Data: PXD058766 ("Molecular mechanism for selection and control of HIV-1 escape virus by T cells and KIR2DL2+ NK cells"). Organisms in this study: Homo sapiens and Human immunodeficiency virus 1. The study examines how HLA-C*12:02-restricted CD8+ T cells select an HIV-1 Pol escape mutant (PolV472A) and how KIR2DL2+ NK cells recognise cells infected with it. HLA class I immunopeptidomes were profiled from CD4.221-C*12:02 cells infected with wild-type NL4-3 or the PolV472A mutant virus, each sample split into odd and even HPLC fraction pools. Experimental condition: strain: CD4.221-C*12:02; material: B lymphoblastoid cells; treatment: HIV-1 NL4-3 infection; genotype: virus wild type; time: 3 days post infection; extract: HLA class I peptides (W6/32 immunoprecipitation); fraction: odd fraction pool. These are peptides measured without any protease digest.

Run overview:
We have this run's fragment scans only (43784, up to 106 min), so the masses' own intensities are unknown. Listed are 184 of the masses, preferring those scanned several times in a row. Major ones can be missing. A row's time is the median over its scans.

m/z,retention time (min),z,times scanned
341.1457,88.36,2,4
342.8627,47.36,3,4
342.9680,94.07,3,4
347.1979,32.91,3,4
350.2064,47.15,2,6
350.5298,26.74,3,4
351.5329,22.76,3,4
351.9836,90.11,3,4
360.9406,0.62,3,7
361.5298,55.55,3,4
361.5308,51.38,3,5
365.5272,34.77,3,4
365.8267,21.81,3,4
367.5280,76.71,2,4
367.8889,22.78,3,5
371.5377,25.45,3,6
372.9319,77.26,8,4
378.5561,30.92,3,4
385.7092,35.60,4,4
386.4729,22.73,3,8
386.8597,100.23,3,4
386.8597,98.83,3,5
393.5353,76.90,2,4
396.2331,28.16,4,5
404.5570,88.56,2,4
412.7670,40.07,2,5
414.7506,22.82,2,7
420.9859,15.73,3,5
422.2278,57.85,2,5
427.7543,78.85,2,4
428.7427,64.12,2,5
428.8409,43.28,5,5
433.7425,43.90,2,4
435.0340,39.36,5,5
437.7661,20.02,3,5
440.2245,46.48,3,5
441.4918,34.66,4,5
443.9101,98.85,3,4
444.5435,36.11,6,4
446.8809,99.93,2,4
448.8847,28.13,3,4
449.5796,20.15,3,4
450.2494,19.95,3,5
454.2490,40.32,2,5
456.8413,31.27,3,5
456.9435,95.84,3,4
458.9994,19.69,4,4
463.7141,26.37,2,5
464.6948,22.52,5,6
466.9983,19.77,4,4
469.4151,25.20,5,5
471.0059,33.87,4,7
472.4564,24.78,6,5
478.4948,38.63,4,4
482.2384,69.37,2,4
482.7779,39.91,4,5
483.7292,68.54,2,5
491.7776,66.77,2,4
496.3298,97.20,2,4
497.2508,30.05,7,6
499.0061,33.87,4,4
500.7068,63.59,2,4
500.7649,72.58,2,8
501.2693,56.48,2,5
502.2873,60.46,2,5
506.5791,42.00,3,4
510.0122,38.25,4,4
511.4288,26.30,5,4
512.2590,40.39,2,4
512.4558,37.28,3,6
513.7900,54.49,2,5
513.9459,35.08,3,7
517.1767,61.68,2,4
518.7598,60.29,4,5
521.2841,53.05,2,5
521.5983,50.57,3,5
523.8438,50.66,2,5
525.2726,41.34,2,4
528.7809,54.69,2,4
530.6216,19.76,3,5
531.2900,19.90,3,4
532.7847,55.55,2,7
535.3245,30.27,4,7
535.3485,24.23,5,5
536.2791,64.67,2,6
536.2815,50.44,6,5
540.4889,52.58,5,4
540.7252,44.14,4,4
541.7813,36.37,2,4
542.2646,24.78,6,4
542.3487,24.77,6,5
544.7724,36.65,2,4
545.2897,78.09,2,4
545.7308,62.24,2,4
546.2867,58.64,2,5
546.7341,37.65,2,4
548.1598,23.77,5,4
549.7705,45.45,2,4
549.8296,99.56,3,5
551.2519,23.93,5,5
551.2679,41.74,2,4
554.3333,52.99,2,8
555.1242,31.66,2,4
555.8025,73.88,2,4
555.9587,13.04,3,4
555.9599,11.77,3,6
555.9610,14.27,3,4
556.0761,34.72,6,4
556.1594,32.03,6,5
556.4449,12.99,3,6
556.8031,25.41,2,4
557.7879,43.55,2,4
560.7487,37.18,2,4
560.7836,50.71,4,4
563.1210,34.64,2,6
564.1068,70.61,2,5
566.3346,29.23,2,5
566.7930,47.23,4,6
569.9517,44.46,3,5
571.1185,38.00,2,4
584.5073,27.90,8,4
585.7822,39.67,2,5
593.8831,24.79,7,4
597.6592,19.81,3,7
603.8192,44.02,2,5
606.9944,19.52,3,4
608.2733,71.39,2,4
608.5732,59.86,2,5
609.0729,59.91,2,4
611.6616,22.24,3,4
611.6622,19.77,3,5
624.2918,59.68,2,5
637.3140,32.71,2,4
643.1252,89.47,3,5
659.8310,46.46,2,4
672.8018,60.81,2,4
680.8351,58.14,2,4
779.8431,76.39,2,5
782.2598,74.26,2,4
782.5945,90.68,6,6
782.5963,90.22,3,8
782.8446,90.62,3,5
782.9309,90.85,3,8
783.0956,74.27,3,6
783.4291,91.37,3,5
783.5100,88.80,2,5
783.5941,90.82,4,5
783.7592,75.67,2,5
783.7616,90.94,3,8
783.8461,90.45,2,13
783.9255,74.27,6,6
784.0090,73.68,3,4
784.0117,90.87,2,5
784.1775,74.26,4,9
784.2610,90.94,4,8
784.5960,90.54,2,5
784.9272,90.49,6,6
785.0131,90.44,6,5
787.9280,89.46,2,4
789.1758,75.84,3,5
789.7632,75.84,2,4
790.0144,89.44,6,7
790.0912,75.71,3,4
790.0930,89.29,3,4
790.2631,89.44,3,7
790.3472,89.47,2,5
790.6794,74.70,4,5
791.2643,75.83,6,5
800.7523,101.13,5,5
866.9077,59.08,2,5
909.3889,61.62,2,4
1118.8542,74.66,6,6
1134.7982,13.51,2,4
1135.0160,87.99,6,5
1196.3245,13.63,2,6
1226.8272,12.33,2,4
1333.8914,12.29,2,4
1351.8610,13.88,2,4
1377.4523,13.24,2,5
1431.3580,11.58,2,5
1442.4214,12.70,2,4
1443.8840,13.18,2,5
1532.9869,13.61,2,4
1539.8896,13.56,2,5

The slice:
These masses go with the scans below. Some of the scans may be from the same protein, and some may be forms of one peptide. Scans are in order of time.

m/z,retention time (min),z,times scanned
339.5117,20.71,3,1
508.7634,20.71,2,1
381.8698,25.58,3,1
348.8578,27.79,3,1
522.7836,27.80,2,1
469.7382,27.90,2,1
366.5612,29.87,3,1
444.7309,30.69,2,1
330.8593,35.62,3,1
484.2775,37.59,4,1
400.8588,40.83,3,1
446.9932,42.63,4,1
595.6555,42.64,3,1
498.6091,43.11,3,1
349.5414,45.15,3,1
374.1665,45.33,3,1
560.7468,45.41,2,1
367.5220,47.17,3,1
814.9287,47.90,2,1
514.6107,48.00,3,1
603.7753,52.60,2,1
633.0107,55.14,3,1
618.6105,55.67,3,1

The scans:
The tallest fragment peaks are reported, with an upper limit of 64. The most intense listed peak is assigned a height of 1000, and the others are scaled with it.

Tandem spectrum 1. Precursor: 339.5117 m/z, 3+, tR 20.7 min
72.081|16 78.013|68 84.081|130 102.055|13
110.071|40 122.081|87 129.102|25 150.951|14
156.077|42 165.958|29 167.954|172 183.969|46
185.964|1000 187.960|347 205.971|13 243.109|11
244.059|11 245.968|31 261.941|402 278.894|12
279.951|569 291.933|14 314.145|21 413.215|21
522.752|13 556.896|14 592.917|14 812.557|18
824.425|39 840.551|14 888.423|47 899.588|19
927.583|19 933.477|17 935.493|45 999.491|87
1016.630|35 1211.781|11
Peak labels: 156.08 y1 +H, 243.11 y2 +S, 314.15 y3 +A, 413.22 y4 +V, 888.42 y8, 824.43 y8-CH4SO, 72.08 V immonium, 84.08 K-NH3 immonium, 102.06 E immonium, 110.07 H immonium
Peptide call: KAM[Oxidation]EKVASH
Match probability: 0.90

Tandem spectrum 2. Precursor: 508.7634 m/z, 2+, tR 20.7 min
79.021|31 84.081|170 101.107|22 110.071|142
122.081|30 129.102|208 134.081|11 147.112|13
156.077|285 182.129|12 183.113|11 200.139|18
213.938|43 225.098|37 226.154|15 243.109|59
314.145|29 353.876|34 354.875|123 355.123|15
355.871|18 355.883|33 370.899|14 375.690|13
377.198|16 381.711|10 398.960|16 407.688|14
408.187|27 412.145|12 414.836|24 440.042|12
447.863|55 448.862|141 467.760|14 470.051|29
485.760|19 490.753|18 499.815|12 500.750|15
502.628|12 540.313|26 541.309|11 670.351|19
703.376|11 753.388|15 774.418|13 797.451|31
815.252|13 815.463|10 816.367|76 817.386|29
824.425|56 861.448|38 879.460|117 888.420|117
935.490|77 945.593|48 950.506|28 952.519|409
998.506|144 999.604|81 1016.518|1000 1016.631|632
The same neutral mass as scan 1, in a different charge state and at about the same time. Recurring here: scan 1's y1, y2, y3 and y8.
Peak labels: 156.08 y1 +H, 243.11 y2 +S, 314.15 y3 +A, 541.31 y5 +KV, 670.35 y6 +E, 817.39 y7 +M[Oxidation], 888.42 y8 +A, 200.14 b2 +KA, 703.38 b6, 774.42 b7 +A, 861.45 b8 +S, 225.10 y2-H2O, 753.39 y7-CH4SO, 824.43 y8-CH4SO, 182.13 b2-H2O, 183.11 b2-NH3, 540.31 b5-CH4SO, 797.45 b8-CH4SO, 101.11 a1, 1016.52 parent, 84.08 K-NH3 immonium, 110.07 H immonium
Peptide call: KAM[Oxidation]EKVASH
Match probability: 0.99

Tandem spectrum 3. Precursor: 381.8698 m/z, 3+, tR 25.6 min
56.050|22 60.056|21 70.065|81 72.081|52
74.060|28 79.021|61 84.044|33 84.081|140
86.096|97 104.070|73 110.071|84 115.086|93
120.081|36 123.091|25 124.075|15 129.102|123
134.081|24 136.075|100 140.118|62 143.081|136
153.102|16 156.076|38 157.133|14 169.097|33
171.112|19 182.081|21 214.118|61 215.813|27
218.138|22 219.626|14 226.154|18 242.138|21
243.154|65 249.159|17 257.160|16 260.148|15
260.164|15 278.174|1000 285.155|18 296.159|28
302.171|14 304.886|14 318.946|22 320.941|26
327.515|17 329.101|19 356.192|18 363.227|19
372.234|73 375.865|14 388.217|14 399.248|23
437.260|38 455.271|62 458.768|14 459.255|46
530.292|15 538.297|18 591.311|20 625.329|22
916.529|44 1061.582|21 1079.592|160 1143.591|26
Peak labels: 182.08 y1 +Y, 538.30 y4 +LRS, 625.33 y5 +S, 372.23 b3 +RSK, 455.27 b4-CH4SO, 375.87 parent-H2O^3, 1143.59 parent, 84.08 K-NH3 immonium, 86.10 L/I immonium, 136.08 Y immonium
Peptide call: RSKM[Oxidation]SLRSY
Match probability: 0.75

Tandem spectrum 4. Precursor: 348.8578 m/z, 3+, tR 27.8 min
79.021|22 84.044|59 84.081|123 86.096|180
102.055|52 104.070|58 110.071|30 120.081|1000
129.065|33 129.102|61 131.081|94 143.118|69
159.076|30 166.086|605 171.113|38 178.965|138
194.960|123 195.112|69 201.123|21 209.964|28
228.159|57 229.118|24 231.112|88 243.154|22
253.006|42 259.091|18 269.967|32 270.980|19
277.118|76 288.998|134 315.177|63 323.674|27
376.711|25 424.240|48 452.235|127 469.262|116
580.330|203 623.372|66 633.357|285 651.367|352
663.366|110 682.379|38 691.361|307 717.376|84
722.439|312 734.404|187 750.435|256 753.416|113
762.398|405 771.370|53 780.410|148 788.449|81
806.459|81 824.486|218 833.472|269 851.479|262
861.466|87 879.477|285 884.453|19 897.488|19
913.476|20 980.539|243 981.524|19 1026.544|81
Peak labels: 166.09 y1 +F, 159.08 b2 +SA, 315.18 b3 +R, 452.24 b4 +H, 580.33 b5 +K, 651.37 b6 +A, 750.44 b7 +V, 879.48 b8 +E, 277.12 y2-H2O, 633.36 b6-H2O, 861.47 b8-H2O, 131.08 a2, 424.24 a4, 623.37 a6, 722.44 a7, 851.48 a8, 143.12 internal AV-CO, 171.11 internal AV, 201.12 internal VE-CO, 229.12 internal VE, 84.04 E-H2O immonium, 84.08 K-NH3 immonium, 102.06 E immonium, 110.07 H immonium, 120.08 F immonium
Peptide call: SARHKAVEF
Match probability: 0.99

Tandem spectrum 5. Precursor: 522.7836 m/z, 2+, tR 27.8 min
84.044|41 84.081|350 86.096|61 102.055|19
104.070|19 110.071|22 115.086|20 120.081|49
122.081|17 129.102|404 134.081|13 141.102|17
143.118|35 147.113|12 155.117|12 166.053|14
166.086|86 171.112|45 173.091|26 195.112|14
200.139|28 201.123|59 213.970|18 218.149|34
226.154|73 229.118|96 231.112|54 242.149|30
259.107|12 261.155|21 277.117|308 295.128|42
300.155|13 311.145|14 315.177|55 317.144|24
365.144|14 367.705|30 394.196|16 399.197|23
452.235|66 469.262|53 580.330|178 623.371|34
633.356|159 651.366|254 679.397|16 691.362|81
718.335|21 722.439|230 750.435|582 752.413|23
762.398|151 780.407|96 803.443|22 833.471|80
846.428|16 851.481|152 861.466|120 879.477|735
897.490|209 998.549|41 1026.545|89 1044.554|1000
The same neutral mass as scan 4, in a different charge state and at about the same time. The peaks in common include that scan's b3, b4, b5, b6, b7, b8 and y1.
Peak labels: 166.09 y1 +F, 295.13 y2 +E, 394.20 y3 +V, 315.18 b3 +SAR, 452.24 b4 +H, 580.33 b5 +K, 651.37 b6 +A, 750.44 b7 +V, 879.48 b8 +E, 277.12 y2-H2O, 633.36 b6-H2O, 861.47 b8-H2O, 623.37 a6, 722.44 a7, 851.48 a8, 1044.55 parent, 143.12 internal AV-CO, 171.11 internal AV, 200.14 internal KA, 201.12 internal VE-CO, 229.12 internal VE, 300.16 internal AVE, 84.04 E-H2O immonium, 84.08 K-NH3 immonium, 102.06 E immonium, 110.07 H immonium, 120.08 F immonium
Peptide call: SARHKAVEF
Match probability: 0.99

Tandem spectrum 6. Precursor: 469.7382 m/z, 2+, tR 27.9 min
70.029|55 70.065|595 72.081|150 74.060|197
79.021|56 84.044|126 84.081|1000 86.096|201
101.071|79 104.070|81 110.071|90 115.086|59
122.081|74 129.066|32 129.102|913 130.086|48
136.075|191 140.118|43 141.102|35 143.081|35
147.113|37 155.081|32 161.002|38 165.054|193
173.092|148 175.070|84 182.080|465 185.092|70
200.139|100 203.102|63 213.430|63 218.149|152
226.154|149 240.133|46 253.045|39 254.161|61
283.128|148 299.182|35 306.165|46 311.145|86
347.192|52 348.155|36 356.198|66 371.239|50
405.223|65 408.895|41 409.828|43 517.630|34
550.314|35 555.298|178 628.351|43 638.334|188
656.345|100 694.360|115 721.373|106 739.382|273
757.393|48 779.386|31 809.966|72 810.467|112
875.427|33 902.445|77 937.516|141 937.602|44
Peak labels: 182.08 y1 +Y, 283.13 y2 +T, 143.08 b2 +AA, 299.18 b3 +R, 555.30 b6 +AGQ, 656.35 b7 +T, 757.39 b8 +T, 638.33 b7-H2O, 739.38 b8-H2O, 115.09 a2, 628.35 a7, 74.06 T immonium, 84.04 Q-NH3 immonium, 101.07 Q immonium, 136.08 Y immonium
Peptide call: AARAGQTTY
Match probability: 0.98

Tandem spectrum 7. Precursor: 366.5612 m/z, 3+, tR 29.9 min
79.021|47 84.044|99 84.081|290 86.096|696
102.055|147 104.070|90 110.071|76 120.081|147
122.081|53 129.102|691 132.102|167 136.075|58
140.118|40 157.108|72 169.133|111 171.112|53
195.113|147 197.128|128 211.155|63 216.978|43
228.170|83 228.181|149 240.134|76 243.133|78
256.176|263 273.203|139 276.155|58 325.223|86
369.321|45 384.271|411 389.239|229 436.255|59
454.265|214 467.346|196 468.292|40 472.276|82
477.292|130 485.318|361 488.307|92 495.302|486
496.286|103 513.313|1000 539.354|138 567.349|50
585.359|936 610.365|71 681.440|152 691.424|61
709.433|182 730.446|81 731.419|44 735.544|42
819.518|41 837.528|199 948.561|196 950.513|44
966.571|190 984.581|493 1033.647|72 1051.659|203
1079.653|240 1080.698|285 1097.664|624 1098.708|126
Peak labels: 132.10 y1 +L, 389.24 y3 +KE, 488.31 y4 +V, 585.36 y5 +P, 256.18 b2 +RV, 384.27 b3 +K, 513.31 b4 +E, 610.37 b5 +P, 709.43 b6 +V, 837.53 b7 +K, 966.57 b8 +E, 243.13 y2-H2O, 567.35 y5-H2O, 120.08 b2-NH3^2, 495.30 b4-H2O, 496.29 b4-NH3, 691.42 b6-H2O, 819.52 b7-H2O, 948.56 b8-H2O, 228.18 a2, 485.32 a4, 681.44 a6, 1097.66 parent, 169.13 internal PV-CO, 197.13 internal PV, 228.17 internal VK, 325.22 internal PVK, 454.27 internal VKEP, 84.04 E-H2O immonium, 84.08 K-NH3 immonium, 86.10 L/I immonium, 102.06 E immonium
Peptide call: RVKEPVKEL
Match probability: 0.99

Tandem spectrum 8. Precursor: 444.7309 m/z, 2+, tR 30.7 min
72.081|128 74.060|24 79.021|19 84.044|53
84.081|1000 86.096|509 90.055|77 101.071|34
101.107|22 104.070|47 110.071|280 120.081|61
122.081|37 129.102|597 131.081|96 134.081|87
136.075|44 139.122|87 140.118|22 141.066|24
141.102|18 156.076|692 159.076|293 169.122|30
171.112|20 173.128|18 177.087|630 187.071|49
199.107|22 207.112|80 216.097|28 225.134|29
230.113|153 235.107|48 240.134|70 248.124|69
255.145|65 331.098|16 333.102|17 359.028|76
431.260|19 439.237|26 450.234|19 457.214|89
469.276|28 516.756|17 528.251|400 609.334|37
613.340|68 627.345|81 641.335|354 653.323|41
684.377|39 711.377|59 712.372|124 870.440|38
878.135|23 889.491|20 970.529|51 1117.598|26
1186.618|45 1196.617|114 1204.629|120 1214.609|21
Peak labels: 90.06 y1 +A, 177.09 y2 +S, 248.12 y3 +A, 457.21 b4, 528.25 b5 +A, 641.34 b6 +I, 712.37 b7 +A, 159.08 y2-H2O, 230.11 y3-H2O, 613.34 a6, 684.38 a7, 86.10 L/I immonium
Peptide call: RANDAIASA
Match probability: 0.99

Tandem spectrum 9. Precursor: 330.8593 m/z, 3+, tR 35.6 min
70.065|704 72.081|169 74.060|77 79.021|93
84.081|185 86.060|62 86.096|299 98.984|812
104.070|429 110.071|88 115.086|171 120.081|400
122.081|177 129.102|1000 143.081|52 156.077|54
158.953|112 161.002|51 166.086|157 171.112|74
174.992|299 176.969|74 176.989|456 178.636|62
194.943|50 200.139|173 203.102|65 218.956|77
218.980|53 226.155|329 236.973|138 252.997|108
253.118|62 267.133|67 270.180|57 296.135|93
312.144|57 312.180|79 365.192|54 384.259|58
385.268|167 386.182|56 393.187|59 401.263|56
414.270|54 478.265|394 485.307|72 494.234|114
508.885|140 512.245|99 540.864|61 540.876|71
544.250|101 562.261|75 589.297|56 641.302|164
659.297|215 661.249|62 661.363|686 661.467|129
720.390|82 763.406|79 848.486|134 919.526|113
Peak labels: 166.09 y1 +F, 253.12 y2 +S, 478.27 y4 +PK, 720.39 y6 +LE, 848.49 y7 +K, 919.53 y8 +A, 143.08 b2 +AA, 384.26 b4 +KL, 589.30 y5-H2O, 115.09 a2, 70.07 P immonium, 84.08 K-NH3 immonium, 86.10 L/I immonium, 120.08 F immonium
Peptide call: AAKLEPKSF
Match probability: 0.99

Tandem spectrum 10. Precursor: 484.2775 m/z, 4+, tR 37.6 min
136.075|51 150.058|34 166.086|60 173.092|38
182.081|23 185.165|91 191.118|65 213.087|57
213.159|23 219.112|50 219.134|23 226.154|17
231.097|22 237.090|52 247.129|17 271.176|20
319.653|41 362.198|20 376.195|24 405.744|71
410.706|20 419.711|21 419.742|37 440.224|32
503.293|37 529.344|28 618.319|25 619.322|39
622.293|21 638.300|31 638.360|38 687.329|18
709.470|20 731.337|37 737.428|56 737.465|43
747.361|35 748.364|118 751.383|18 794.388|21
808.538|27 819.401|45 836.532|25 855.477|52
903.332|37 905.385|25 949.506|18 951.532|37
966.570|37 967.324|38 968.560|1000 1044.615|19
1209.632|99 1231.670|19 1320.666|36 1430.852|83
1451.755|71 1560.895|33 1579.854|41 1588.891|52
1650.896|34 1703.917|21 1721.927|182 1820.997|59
Peak labels: 247.13 y2 +ID, 622.29 y5 +HTH, 1209.63 y10, 1451.76 y12 +LE, 1579.85 y13 +K, 1650.90 y14 +A, 1721.93 y15 +A, 1821.00 y16 +V, 213.16 b2 +LV, 440.22 y7-H2O^2, 1320.67 y11-H2O, 1703.92 y15-H2O, 185.17 a2, 271.18 internal AAK
Peptide call: LVAAKLEPKSFKHTHID
Match probability: 0.99

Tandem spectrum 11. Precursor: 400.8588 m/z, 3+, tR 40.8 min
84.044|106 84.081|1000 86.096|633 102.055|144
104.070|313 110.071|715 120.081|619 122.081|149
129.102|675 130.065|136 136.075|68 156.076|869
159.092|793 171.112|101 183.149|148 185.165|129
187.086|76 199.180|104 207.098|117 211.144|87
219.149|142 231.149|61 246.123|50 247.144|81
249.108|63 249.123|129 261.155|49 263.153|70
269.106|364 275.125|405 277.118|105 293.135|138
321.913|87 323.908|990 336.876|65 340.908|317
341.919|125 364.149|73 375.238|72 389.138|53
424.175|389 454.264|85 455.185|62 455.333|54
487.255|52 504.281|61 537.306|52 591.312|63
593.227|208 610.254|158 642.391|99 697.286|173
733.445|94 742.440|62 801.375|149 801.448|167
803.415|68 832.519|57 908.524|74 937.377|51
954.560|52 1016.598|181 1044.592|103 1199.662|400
Peak labels: 156.08 y1 +H, 293.14 y2 +H, 424.18 y3 +M, 610.25 y4 +W, 697.29 y5 +S, 375.24 b3 +KVF, 504.28 b4 +E, 591.31 b5 +S, 275.13 y2-H2O, 211.14 b2-NH3, 487.26 b4-NH3, 364.15 internal FES, 455.19 internal WMH, 84.04 E-H2O immonium, 84.08 K-NH3 immonium, 102.06 E immonium, 110.07 H immonium, 120.08 F immonium, 159.09 W immonium
Peptide call: KVFESWMHH
Match probability: 0.99

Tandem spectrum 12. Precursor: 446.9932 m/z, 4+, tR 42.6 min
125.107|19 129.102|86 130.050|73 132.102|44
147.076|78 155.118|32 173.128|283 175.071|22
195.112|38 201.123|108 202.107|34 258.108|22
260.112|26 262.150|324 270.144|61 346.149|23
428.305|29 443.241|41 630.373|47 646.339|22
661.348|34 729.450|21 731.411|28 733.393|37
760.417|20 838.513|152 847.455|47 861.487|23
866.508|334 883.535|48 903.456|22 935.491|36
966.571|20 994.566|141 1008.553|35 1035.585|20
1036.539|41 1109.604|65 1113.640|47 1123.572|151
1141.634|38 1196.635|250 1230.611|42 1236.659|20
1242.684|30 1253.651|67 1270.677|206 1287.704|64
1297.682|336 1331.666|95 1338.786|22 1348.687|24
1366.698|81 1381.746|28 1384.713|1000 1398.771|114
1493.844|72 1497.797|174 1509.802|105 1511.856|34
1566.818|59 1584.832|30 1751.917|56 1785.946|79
Peak labels: 262.15 y2 +SR, 733.39 y6, 861.49 y7 +K, 1008.55 y8 +F, 1109.60 y9 +T, 1196.64 y10 +S, 1297.68 y11 +T, 1384.71 y12 +S, 1497.80 y13 +L, 1584.83 y14 +S, 201.12 b2 +LS, 1366.70 y12-H2O, 1566.82 y14-H2O, 270.14 b3-H2O, 173.13 a2, 147.08 internal SS-CO, 175.07 internal SS
Peptide call: LSSLSTSTFKVTRDSR
Match probability: 0.99

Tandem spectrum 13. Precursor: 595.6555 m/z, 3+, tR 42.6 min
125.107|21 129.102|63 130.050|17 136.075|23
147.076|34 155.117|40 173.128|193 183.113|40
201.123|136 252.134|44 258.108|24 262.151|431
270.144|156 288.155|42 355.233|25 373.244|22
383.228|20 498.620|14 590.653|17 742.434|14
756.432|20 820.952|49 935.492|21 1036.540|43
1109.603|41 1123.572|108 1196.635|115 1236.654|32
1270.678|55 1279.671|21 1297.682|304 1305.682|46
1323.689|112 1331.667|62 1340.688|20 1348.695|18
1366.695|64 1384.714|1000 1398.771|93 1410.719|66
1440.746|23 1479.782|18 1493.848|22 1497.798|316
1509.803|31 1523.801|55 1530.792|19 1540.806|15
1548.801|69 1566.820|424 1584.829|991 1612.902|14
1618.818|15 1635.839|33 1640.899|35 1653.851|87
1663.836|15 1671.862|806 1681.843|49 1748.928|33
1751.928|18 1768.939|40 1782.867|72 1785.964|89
The same neutral mass as scan 12, in a different charge state and at about the same time. Shared peaks include that scan's b2, y2, y9, y10, y11, y12, y13 and y14.
Peak labels: 262.15 y2 +SR, 1109.60 y9, 1196.64 y10 +S, 1297.68 y11 +T, 1384.71 y12 +S, 1497.80 y13 +L, 1584.83 y14 +S, 1671.86 y15 +S, 201.12 b2 +LS, 288.16 b3 +S, 1523.80 b14, 1279.67 y11-H2O, 1366.70 y12-H2O, 1479.78 y13-H2O, 1566.82 y14-H2O, 1653.85 y15-H2O, 183.11 b2-H2O, 270.14 b3-H2O, 383.23 b4-H2O, 173.13 a2
Peptide call: LSSLSTSTFKVTRDSR
Match probability: 0.99

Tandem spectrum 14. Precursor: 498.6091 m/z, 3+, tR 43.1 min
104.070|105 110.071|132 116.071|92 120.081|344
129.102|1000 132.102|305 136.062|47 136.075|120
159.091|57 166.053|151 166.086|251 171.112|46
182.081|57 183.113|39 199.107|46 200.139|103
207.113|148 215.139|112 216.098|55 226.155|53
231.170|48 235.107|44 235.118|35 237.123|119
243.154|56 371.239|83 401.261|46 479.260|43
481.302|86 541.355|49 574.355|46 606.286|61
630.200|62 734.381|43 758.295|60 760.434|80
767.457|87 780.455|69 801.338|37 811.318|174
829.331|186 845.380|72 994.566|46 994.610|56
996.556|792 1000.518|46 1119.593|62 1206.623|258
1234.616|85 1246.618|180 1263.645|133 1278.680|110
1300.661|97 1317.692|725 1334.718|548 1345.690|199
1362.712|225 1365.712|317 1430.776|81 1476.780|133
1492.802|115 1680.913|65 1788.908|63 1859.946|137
Peak labels: 132.10 y1 +L, 231.17 y2 +V, 574.36 y5 +KTN, 760.43 y6 +W, 1278.68 y11, 1365.71 y12 +S, 606.29 b6, 734.38 b7 +K, 1263.65 b11, 1362.71 b12 +V, 199.11 b2-NH3, 1246.62 b11-NH3, 1345.69 b12-NH3, 1334.72 a12, 120.08 F immonium, 159.09 W immonium
Peptide call: KSFGGEKWKTNVL
Match probability: 0.99

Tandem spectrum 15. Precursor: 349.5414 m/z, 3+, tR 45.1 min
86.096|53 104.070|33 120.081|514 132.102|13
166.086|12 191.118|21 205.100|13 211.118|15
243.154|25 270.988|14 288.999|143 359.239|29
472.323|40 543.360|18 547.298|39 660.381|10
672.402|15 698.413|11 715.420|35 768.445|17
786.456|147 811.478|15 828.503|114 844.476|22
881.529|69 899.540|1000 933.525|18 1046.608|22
Peak labels: 132.10 y1 +L, 359.24 y3 +RA, 472.32 y4 +L, 543.36 y5 +A, 672.40 y6 +E, 828.50 y7 +R, 899.54 y8 +A, 844.48 b7, 811.48 y7-NH3, 881.53 y8-H2O, 191.12 a2, 1046.61 parent, 86.10 L/I immonium, 120.08 F immonium
Peptide call: FAREALRAL
Match probability: 0.99

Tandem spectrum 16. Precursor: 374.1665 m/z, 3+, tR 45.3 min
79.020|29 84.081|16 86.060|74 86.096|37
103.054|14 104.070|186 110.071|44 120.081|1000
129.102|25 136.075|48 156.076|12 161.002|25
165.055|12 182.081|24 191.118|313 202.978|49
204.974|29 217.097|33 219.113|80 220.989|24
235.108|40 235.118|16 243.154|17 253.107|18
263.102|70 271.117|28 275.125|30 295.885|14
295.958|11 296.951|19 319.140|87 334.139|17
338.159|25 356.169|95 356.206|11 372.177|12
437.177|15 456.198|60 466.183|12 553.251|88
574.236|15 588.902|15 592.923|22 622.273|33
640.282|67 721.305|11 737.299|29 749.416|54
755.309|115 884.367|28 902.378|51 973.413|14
Peak labels: 182.08 y1 +Y, 319.14 y2 +H, 456.20 y3 +H, 553.25 y4 +P, 640.28 y5 +S, 755.31 y6 +D, 902.38 y7 +F, 973.41 y8 +A, 219.11 b2 +FA, 622.27 y5-H2O, 737.30 y6-H2O, 884.37 y7-H2O, 191.12 a2, 235.11 internal FD-CO, 235.12 internal PH, 263.10 internal FD, 275.13 internal HH, 334.14 internal AFD, 372.18 internal PHH, 437.18 internal DSPH, 110.07 H immonium, 120.08 F immonium, 136.08 Y immonium
Peptide call: FAFDSPHHY
Match probability: 0.99

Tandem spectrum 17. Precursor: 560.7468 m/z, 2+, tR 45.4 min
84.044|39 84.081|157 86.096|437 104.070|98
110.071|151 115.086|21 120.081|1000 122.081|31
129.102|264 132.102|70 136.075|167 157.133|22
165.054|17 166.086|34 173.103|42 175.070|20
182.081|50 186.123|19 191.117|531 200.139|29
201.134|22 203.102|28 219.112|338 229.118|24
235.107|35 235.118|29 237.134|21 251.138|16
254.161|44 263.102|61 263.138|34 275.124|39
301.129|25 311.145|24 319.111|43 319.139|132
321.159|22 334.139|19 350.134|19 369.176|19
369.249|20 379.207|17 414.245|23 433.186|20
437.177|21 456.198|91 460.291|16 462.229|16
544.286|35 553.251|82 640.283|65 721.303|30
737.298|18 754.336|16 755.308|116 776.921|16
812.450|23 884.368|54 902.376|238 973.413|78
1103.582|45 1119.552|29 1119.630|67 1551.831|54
Same neutral mass as scan 16, at another charge and at about the same time. Recurring here: scan 16's y1, y2, y3, y4, y5, y6, y7 and y8.
Peak labels: 182.08 y1 +Y, 319.14 y2 +H, 456.20 y3 +H, 553.25 y4 +P, 640.28 y5 +S, 755.31 y6 +D, 902.38 y7 +F, 973.41 y8 +A, 219.11 b2 +FA, 301.13 y2-H2O, 737.30 y6-H2O, 884.37 y7-H2O, 191.12 a2, 235.11 internal FD-CO, 235.12 internal PH, 263.10 internal FD, 275.12 internal HH, 334.14 internal AFD, 350.13 internal FDS, 437.18 internal DSPH, 110.07 H immonium, 120.08 F immonium, 136.08 Y immonium
Peptide call: FAFDSPHHY
Match probability: 0.99

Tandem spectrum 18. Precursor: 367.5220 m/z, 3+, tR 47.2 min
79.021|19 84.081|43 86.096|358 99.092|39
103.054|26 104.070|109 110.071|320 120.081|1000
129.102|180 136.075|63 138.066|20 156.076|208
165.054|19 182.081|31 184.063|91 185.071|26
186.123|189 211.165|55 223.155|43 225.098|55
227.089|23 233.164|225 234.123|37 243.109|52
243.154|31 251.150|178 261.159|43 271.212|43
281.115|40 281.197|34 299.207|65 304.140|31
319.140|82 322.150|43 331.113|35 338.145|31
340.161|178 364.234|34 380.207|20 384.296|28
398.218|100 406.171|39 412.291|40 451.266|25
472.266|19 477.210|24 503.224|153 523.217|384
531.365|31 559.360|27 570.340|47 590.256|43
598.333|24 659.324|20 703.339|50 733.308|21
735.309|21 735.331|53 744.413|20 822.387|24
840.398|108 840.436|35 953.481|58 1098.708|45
Peak labels: 182.08 y1 +Y, 319.14 y2 +H, 406.17 y3 +S, 503.22 y4 +P, 590.26 y5 +S, 703.34 y6 +L, 840.40 y7 +H, 953.48 y8 +L, 261.16 b2 +FL, 398.22 b3 +H, 598.33 b5 +LS, 243.11 y4-H2O^2, 822.39 y7-H2O, 380.21 b3-H2O, 233.16 a2, 570.34 a5, 223.16 internal LH-CO, 225.10 internal SH, 251.15 internal LH, 304.14 internal PSH-H2O, 322.15 internal PSH, 364.23 internal LHL, 451.27 internal LHLS, 86.10 L/I immonium, 110.07 H immonium, 120.08 F immonium, 136.08 Y immonium
Peptide call: FLHLSPSHY
Match probability: 0.99

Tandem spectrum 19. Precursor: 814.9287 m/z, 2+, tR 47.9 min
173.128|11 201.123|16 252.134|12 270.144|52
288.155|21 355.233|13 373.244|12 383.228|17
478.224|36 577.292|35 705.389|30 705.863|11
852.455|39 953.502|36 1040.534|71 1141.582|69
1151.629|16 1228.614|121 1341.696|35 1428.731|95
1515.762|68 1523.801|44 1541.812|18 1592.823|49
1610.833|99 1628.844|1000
Against scan 12, this peptide measures about 156.10 Da lighter. The peaks in common include that scan's b2. Moved by the same mass: scan 12's y6 to 577.29 (y5 here), y7 to 705.39 (y6 here), y8 to 852.46 (y7 here), y9 to 953.50 (y8 here), y10 to 1040.53 (y9 here).
Peak labels: 478.22 y4, 577.29 y5 +V, 705.39 y6 +K, 852.46 y7 +F, 953.50 y8 +T, 1040.53 y9 +S, 1141.58 y10 +T, 1228.61 y11 +S, 1341.70 y12 +L, 1428.73 y13 +S, 1515.76 y14 +S, 201.12 b2 +LS, 288.16 b3 +S, 1151.63 b11, 1523.80 b14 +TRD, 705.86 y13-H2O^2, 270.14 b3-H2O, 383.23 b4-H2O, 173.13 a2, 1628.84 parent
Peptide call: LSSLSTSTFKVTRDS
Match probability: 0.99

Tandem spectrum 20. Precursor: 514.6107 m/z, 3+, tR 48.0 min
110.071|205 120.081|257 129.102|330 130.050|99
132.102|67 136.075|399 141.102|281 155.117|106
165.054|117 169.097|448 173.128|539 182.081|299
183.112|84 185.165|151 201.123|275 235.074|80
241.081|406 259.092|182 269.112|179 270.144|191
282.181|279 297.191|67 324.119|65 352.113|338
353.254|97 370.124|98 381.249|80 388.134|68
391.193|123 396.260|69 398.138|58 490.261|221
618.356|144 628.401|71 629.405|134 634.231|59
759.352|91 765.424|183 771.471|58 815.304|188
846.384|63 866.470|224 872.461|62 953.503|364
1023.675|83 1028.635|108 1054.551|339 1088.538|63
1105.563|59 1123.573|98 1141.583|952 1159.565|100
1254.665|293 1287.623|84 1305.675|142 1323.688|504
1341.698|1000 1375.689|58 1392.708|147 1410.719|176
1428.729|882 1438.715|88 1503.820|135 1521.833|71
Compared with scan 19, this peptide measures about 87.03 Da lighter. Recurring here: scan 19's b2. Shifted by that mass: scan 19's y4 to 391.19 (y3 here), y5 to 490.26 (y4 here), y6 to 618.36 (y5 here), y7 to 765.42 (y6 here), y8 to 866.47 (y7 here).
Peak labels: 391.19 y3 +TRD, 490.26 y4 +V, 618.36 y5 +K, 765.42 y6 +F, 866.47 y7 +T, 953.50 y8 +S, 1054.55 y9 +T, 1141.58 y10 +S, 1254.67 y11 +L, 1341.70 y12 +S, 1428.73 y13 +S, 201.12 b2 +LS, 1123.57 y10-H2O, 1323.69 y12-H2O, 1410.72 y13-H2O, 183.11 b2-H2O, 270.14 b3-H2O, 173.13 a2, 120.08 F immonium
Peptide call: LSSLSTSTFKVTRD
Match probability: 0.99

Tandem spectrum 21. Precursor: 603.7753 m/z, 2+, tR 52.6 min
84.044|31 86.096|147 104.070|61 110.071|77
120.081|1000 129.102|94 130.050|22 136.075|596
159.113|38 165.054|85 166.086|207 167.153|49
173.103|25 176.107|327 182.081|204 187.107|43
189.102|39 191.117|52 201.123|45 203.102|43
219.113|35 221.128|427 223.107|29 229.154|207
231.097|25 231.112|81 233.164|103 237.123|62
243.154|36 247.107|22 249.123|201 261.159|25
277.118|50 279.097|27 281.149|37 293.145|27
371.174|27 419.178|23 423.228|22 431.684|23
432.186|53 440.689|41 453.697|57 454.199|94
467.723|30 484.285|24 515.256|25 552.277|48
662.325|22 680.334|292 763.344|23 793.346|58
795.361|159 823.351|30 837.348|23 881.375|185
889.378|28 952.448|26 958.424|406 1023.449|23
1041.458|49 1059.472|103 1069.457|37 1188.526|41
Peak labels: 166.09 y1 +F, 552.28 y4 +RTE, 680.33 y5 +Q, 795.36 y6 +D, 958.42 y7 +Y, 1059.47 y8 +T, 249.12 b2 +FT, 1041.46 b8, 277.12 y2-H2O, 662.33 y5-H2O, 231.11 b2-H2O, 1023.45 b8-H2O, 221.13 a2, 203.10 internal TE-CO, 231.10 internal TE, 279.10 internal YD, 515.26 internal QRTE, 84.04 E-H2O immonium, 120.08 F immonium, 136.08 Y immonium
Peptide call: FTYDQRTEF
Match probability: 0.99

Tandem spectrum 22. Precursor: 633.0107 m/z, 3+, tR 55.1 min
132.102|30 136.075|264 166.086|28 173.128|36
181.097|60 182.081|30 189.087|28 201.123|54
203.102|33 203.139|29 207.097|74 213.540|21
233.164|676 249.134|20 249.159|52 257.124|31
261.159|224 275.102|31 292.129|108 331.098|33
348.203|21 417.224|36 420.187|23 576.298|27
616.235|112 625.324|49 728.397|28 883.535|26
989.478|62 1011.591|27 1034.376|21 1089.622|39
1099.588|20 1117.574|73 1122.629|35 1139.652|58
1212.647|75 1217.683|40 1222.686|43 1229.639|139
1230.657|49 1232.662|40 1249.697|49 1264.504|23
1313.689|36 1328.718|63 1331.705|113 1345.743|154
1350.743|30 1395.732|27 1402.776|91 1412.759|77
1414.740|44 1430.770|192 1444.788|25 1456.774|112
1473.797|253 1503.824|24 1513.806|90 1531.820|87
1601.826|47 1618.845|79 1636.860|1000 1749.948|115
Peak labels: 207.10 y2 +TS, 1089.62 y10, 1217.68 y11 +Q, 1345.74 y12 +Q, 1473.80 y13 +Q, 1636.86 y14 +Y, 1749.95 y15 +L, 261.16 b2 +FL, 625.32 b10^2, 189.09 y2-H2O, 1328.72 y12-NH3, 1456.77 y13-NH3, 728.40 y13-H2O^2, 1618.85 y14-H2O, 1117.57 b9-NH3, 233.16 a2, 173.13 internal TV-CO, 201.12 internal TV, 257.12 internal QQ, 292.13 internal YQ, 420.19 internal YQQ, 136.08 Y immonium
Peptide call: FLYQQQGRLDKLTVTS
Match probability: 0.99

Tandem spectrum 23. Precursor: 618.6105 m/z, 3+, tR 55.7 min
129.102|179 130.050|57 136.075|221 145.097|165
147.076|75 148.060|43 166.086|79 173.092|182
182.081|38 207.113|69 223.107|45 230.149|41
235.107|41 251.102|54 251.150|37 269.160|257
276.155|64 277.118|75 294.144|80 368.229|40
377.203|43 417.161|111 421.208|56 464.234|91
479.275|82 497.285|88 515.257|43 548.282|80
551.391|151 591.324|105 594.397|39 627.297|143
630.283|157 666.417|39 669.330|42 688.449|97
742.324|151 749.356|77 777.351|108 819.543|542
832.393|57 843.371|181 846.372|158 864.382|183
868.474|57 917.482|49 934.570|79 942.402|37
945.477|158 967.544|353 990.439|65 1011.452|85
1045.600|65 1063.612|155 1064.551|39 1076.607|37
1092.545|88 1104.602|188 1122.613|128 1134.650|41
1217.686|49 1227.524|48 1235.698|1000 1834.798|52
Peak labels: 148.06 y1 +E, 276.16 y2 +K, 377.20 y3 +T, 464.23 y4 +S, 627.30 y5 +Y, 742.32 y6 +D, 843.37 y7 +T, 990.44 y8 +F, 630.28 b5, 777.35 b6 +F, 864.38 b7 +S, 1011.45 b8 +F, 1227.52 b10 +TD, 130.05 y1-H2O, 846.37 b7-H2O, 749.36 a6, 515.26 internal QRTE, 136.08 Y immonium
Peptide call: DQRTEFSFTDYSTKE
Match probability: 0.99

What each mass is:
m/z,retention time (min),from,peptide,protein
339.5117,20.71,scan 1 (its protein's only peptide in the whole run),KAM[Oxidation]EKVASH,TIAM2 (rests on one peptide)
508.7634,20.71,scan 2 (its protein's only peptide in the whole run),KAM[Oxidation]EKVASH,TIAM2 (rests on one peptide)
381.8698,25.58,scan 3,RSKM[Oxidation]SLRSY (uncertain),"APC, if the peptide is right"
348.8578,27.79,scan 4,SARHKAVEF,APC
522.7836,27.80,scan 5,SARHKAVEF,APC
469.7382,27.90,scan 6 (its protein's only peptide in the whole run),AARAGQTTY,SLC25A12 (or a close relative) (rests on one peptide)
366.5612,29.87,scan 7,RVKEPVKEL,POU2AF1
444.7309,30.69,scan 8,RANDAIASA,GTF2B
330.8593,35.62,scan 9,AAKLEPKSF,TM9SF2
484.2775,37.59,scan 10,LVAAKLEPKSFKHTHID,TM9SF2
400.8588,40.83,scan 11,KVFESWMHH,CD74
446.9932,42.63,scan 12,LSSLSTSTFKVTRDSR,IGF2R
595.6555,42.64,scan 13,LSSLSTSTFKVTRDSR,IGF2R
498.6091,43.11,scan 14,KSFGGEKWKTNVL,TM9SF2
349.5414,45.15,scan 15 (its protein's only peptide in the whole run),FAREALRAL,MTFMT (rests on one peptide)
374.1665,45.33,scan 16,FAFDSPHHY,APC
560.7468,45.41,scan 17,FAFDSPHHY,APC
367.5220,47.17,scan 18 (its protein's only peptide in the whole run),FLHLSPSHY,EMC1 (rests on one peptide)
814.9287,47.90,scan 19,LSSLSTSTFKVTRDS,IGF2R
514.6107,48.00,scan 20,LSSLSTSTFKVTRD,IGF2R
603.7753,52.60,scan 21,FTYDQRTEF,COCH
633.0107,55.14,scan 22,FLYQQQGRLDKLTVTS,CD74
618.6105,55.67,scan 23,DQRTEFSFTDYSTKE,COCH

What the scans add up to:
- Scans 4, 5, 16 and 17: 2 peptides of Adenomatous polyposis coli protein (APC, P25054). These scans cover residues 1346-1354 and 1838-1846 of its 2843 residues. Scan 3 may belong here too.
- Scans 9, 10 and 14: 3 peptides of Transmembrane 9 superfamily member 2 (TM9SF2, Q99805). These scans cover residues 230-246 and 423-435 of its 663 residues.
- Scans 11 and 22: 2 peptides of HLA class II histocompatibility antigen gamma chain (CD74, P04233). These scans cover residues 70-85 and 179-187 of its 296 residues.
- Scans 12, 13, 19 and 20: 3 peptides of Cation-independent mannose-6-phosphate receptor (IGF2R, P11717). These scans cover residues 1817-1832 of its 2491 residues.
- Scans 21 and 23: 2 peptides of Cochlin (COCH, O43405). These scans cover residues 411-428 of its 550 residues.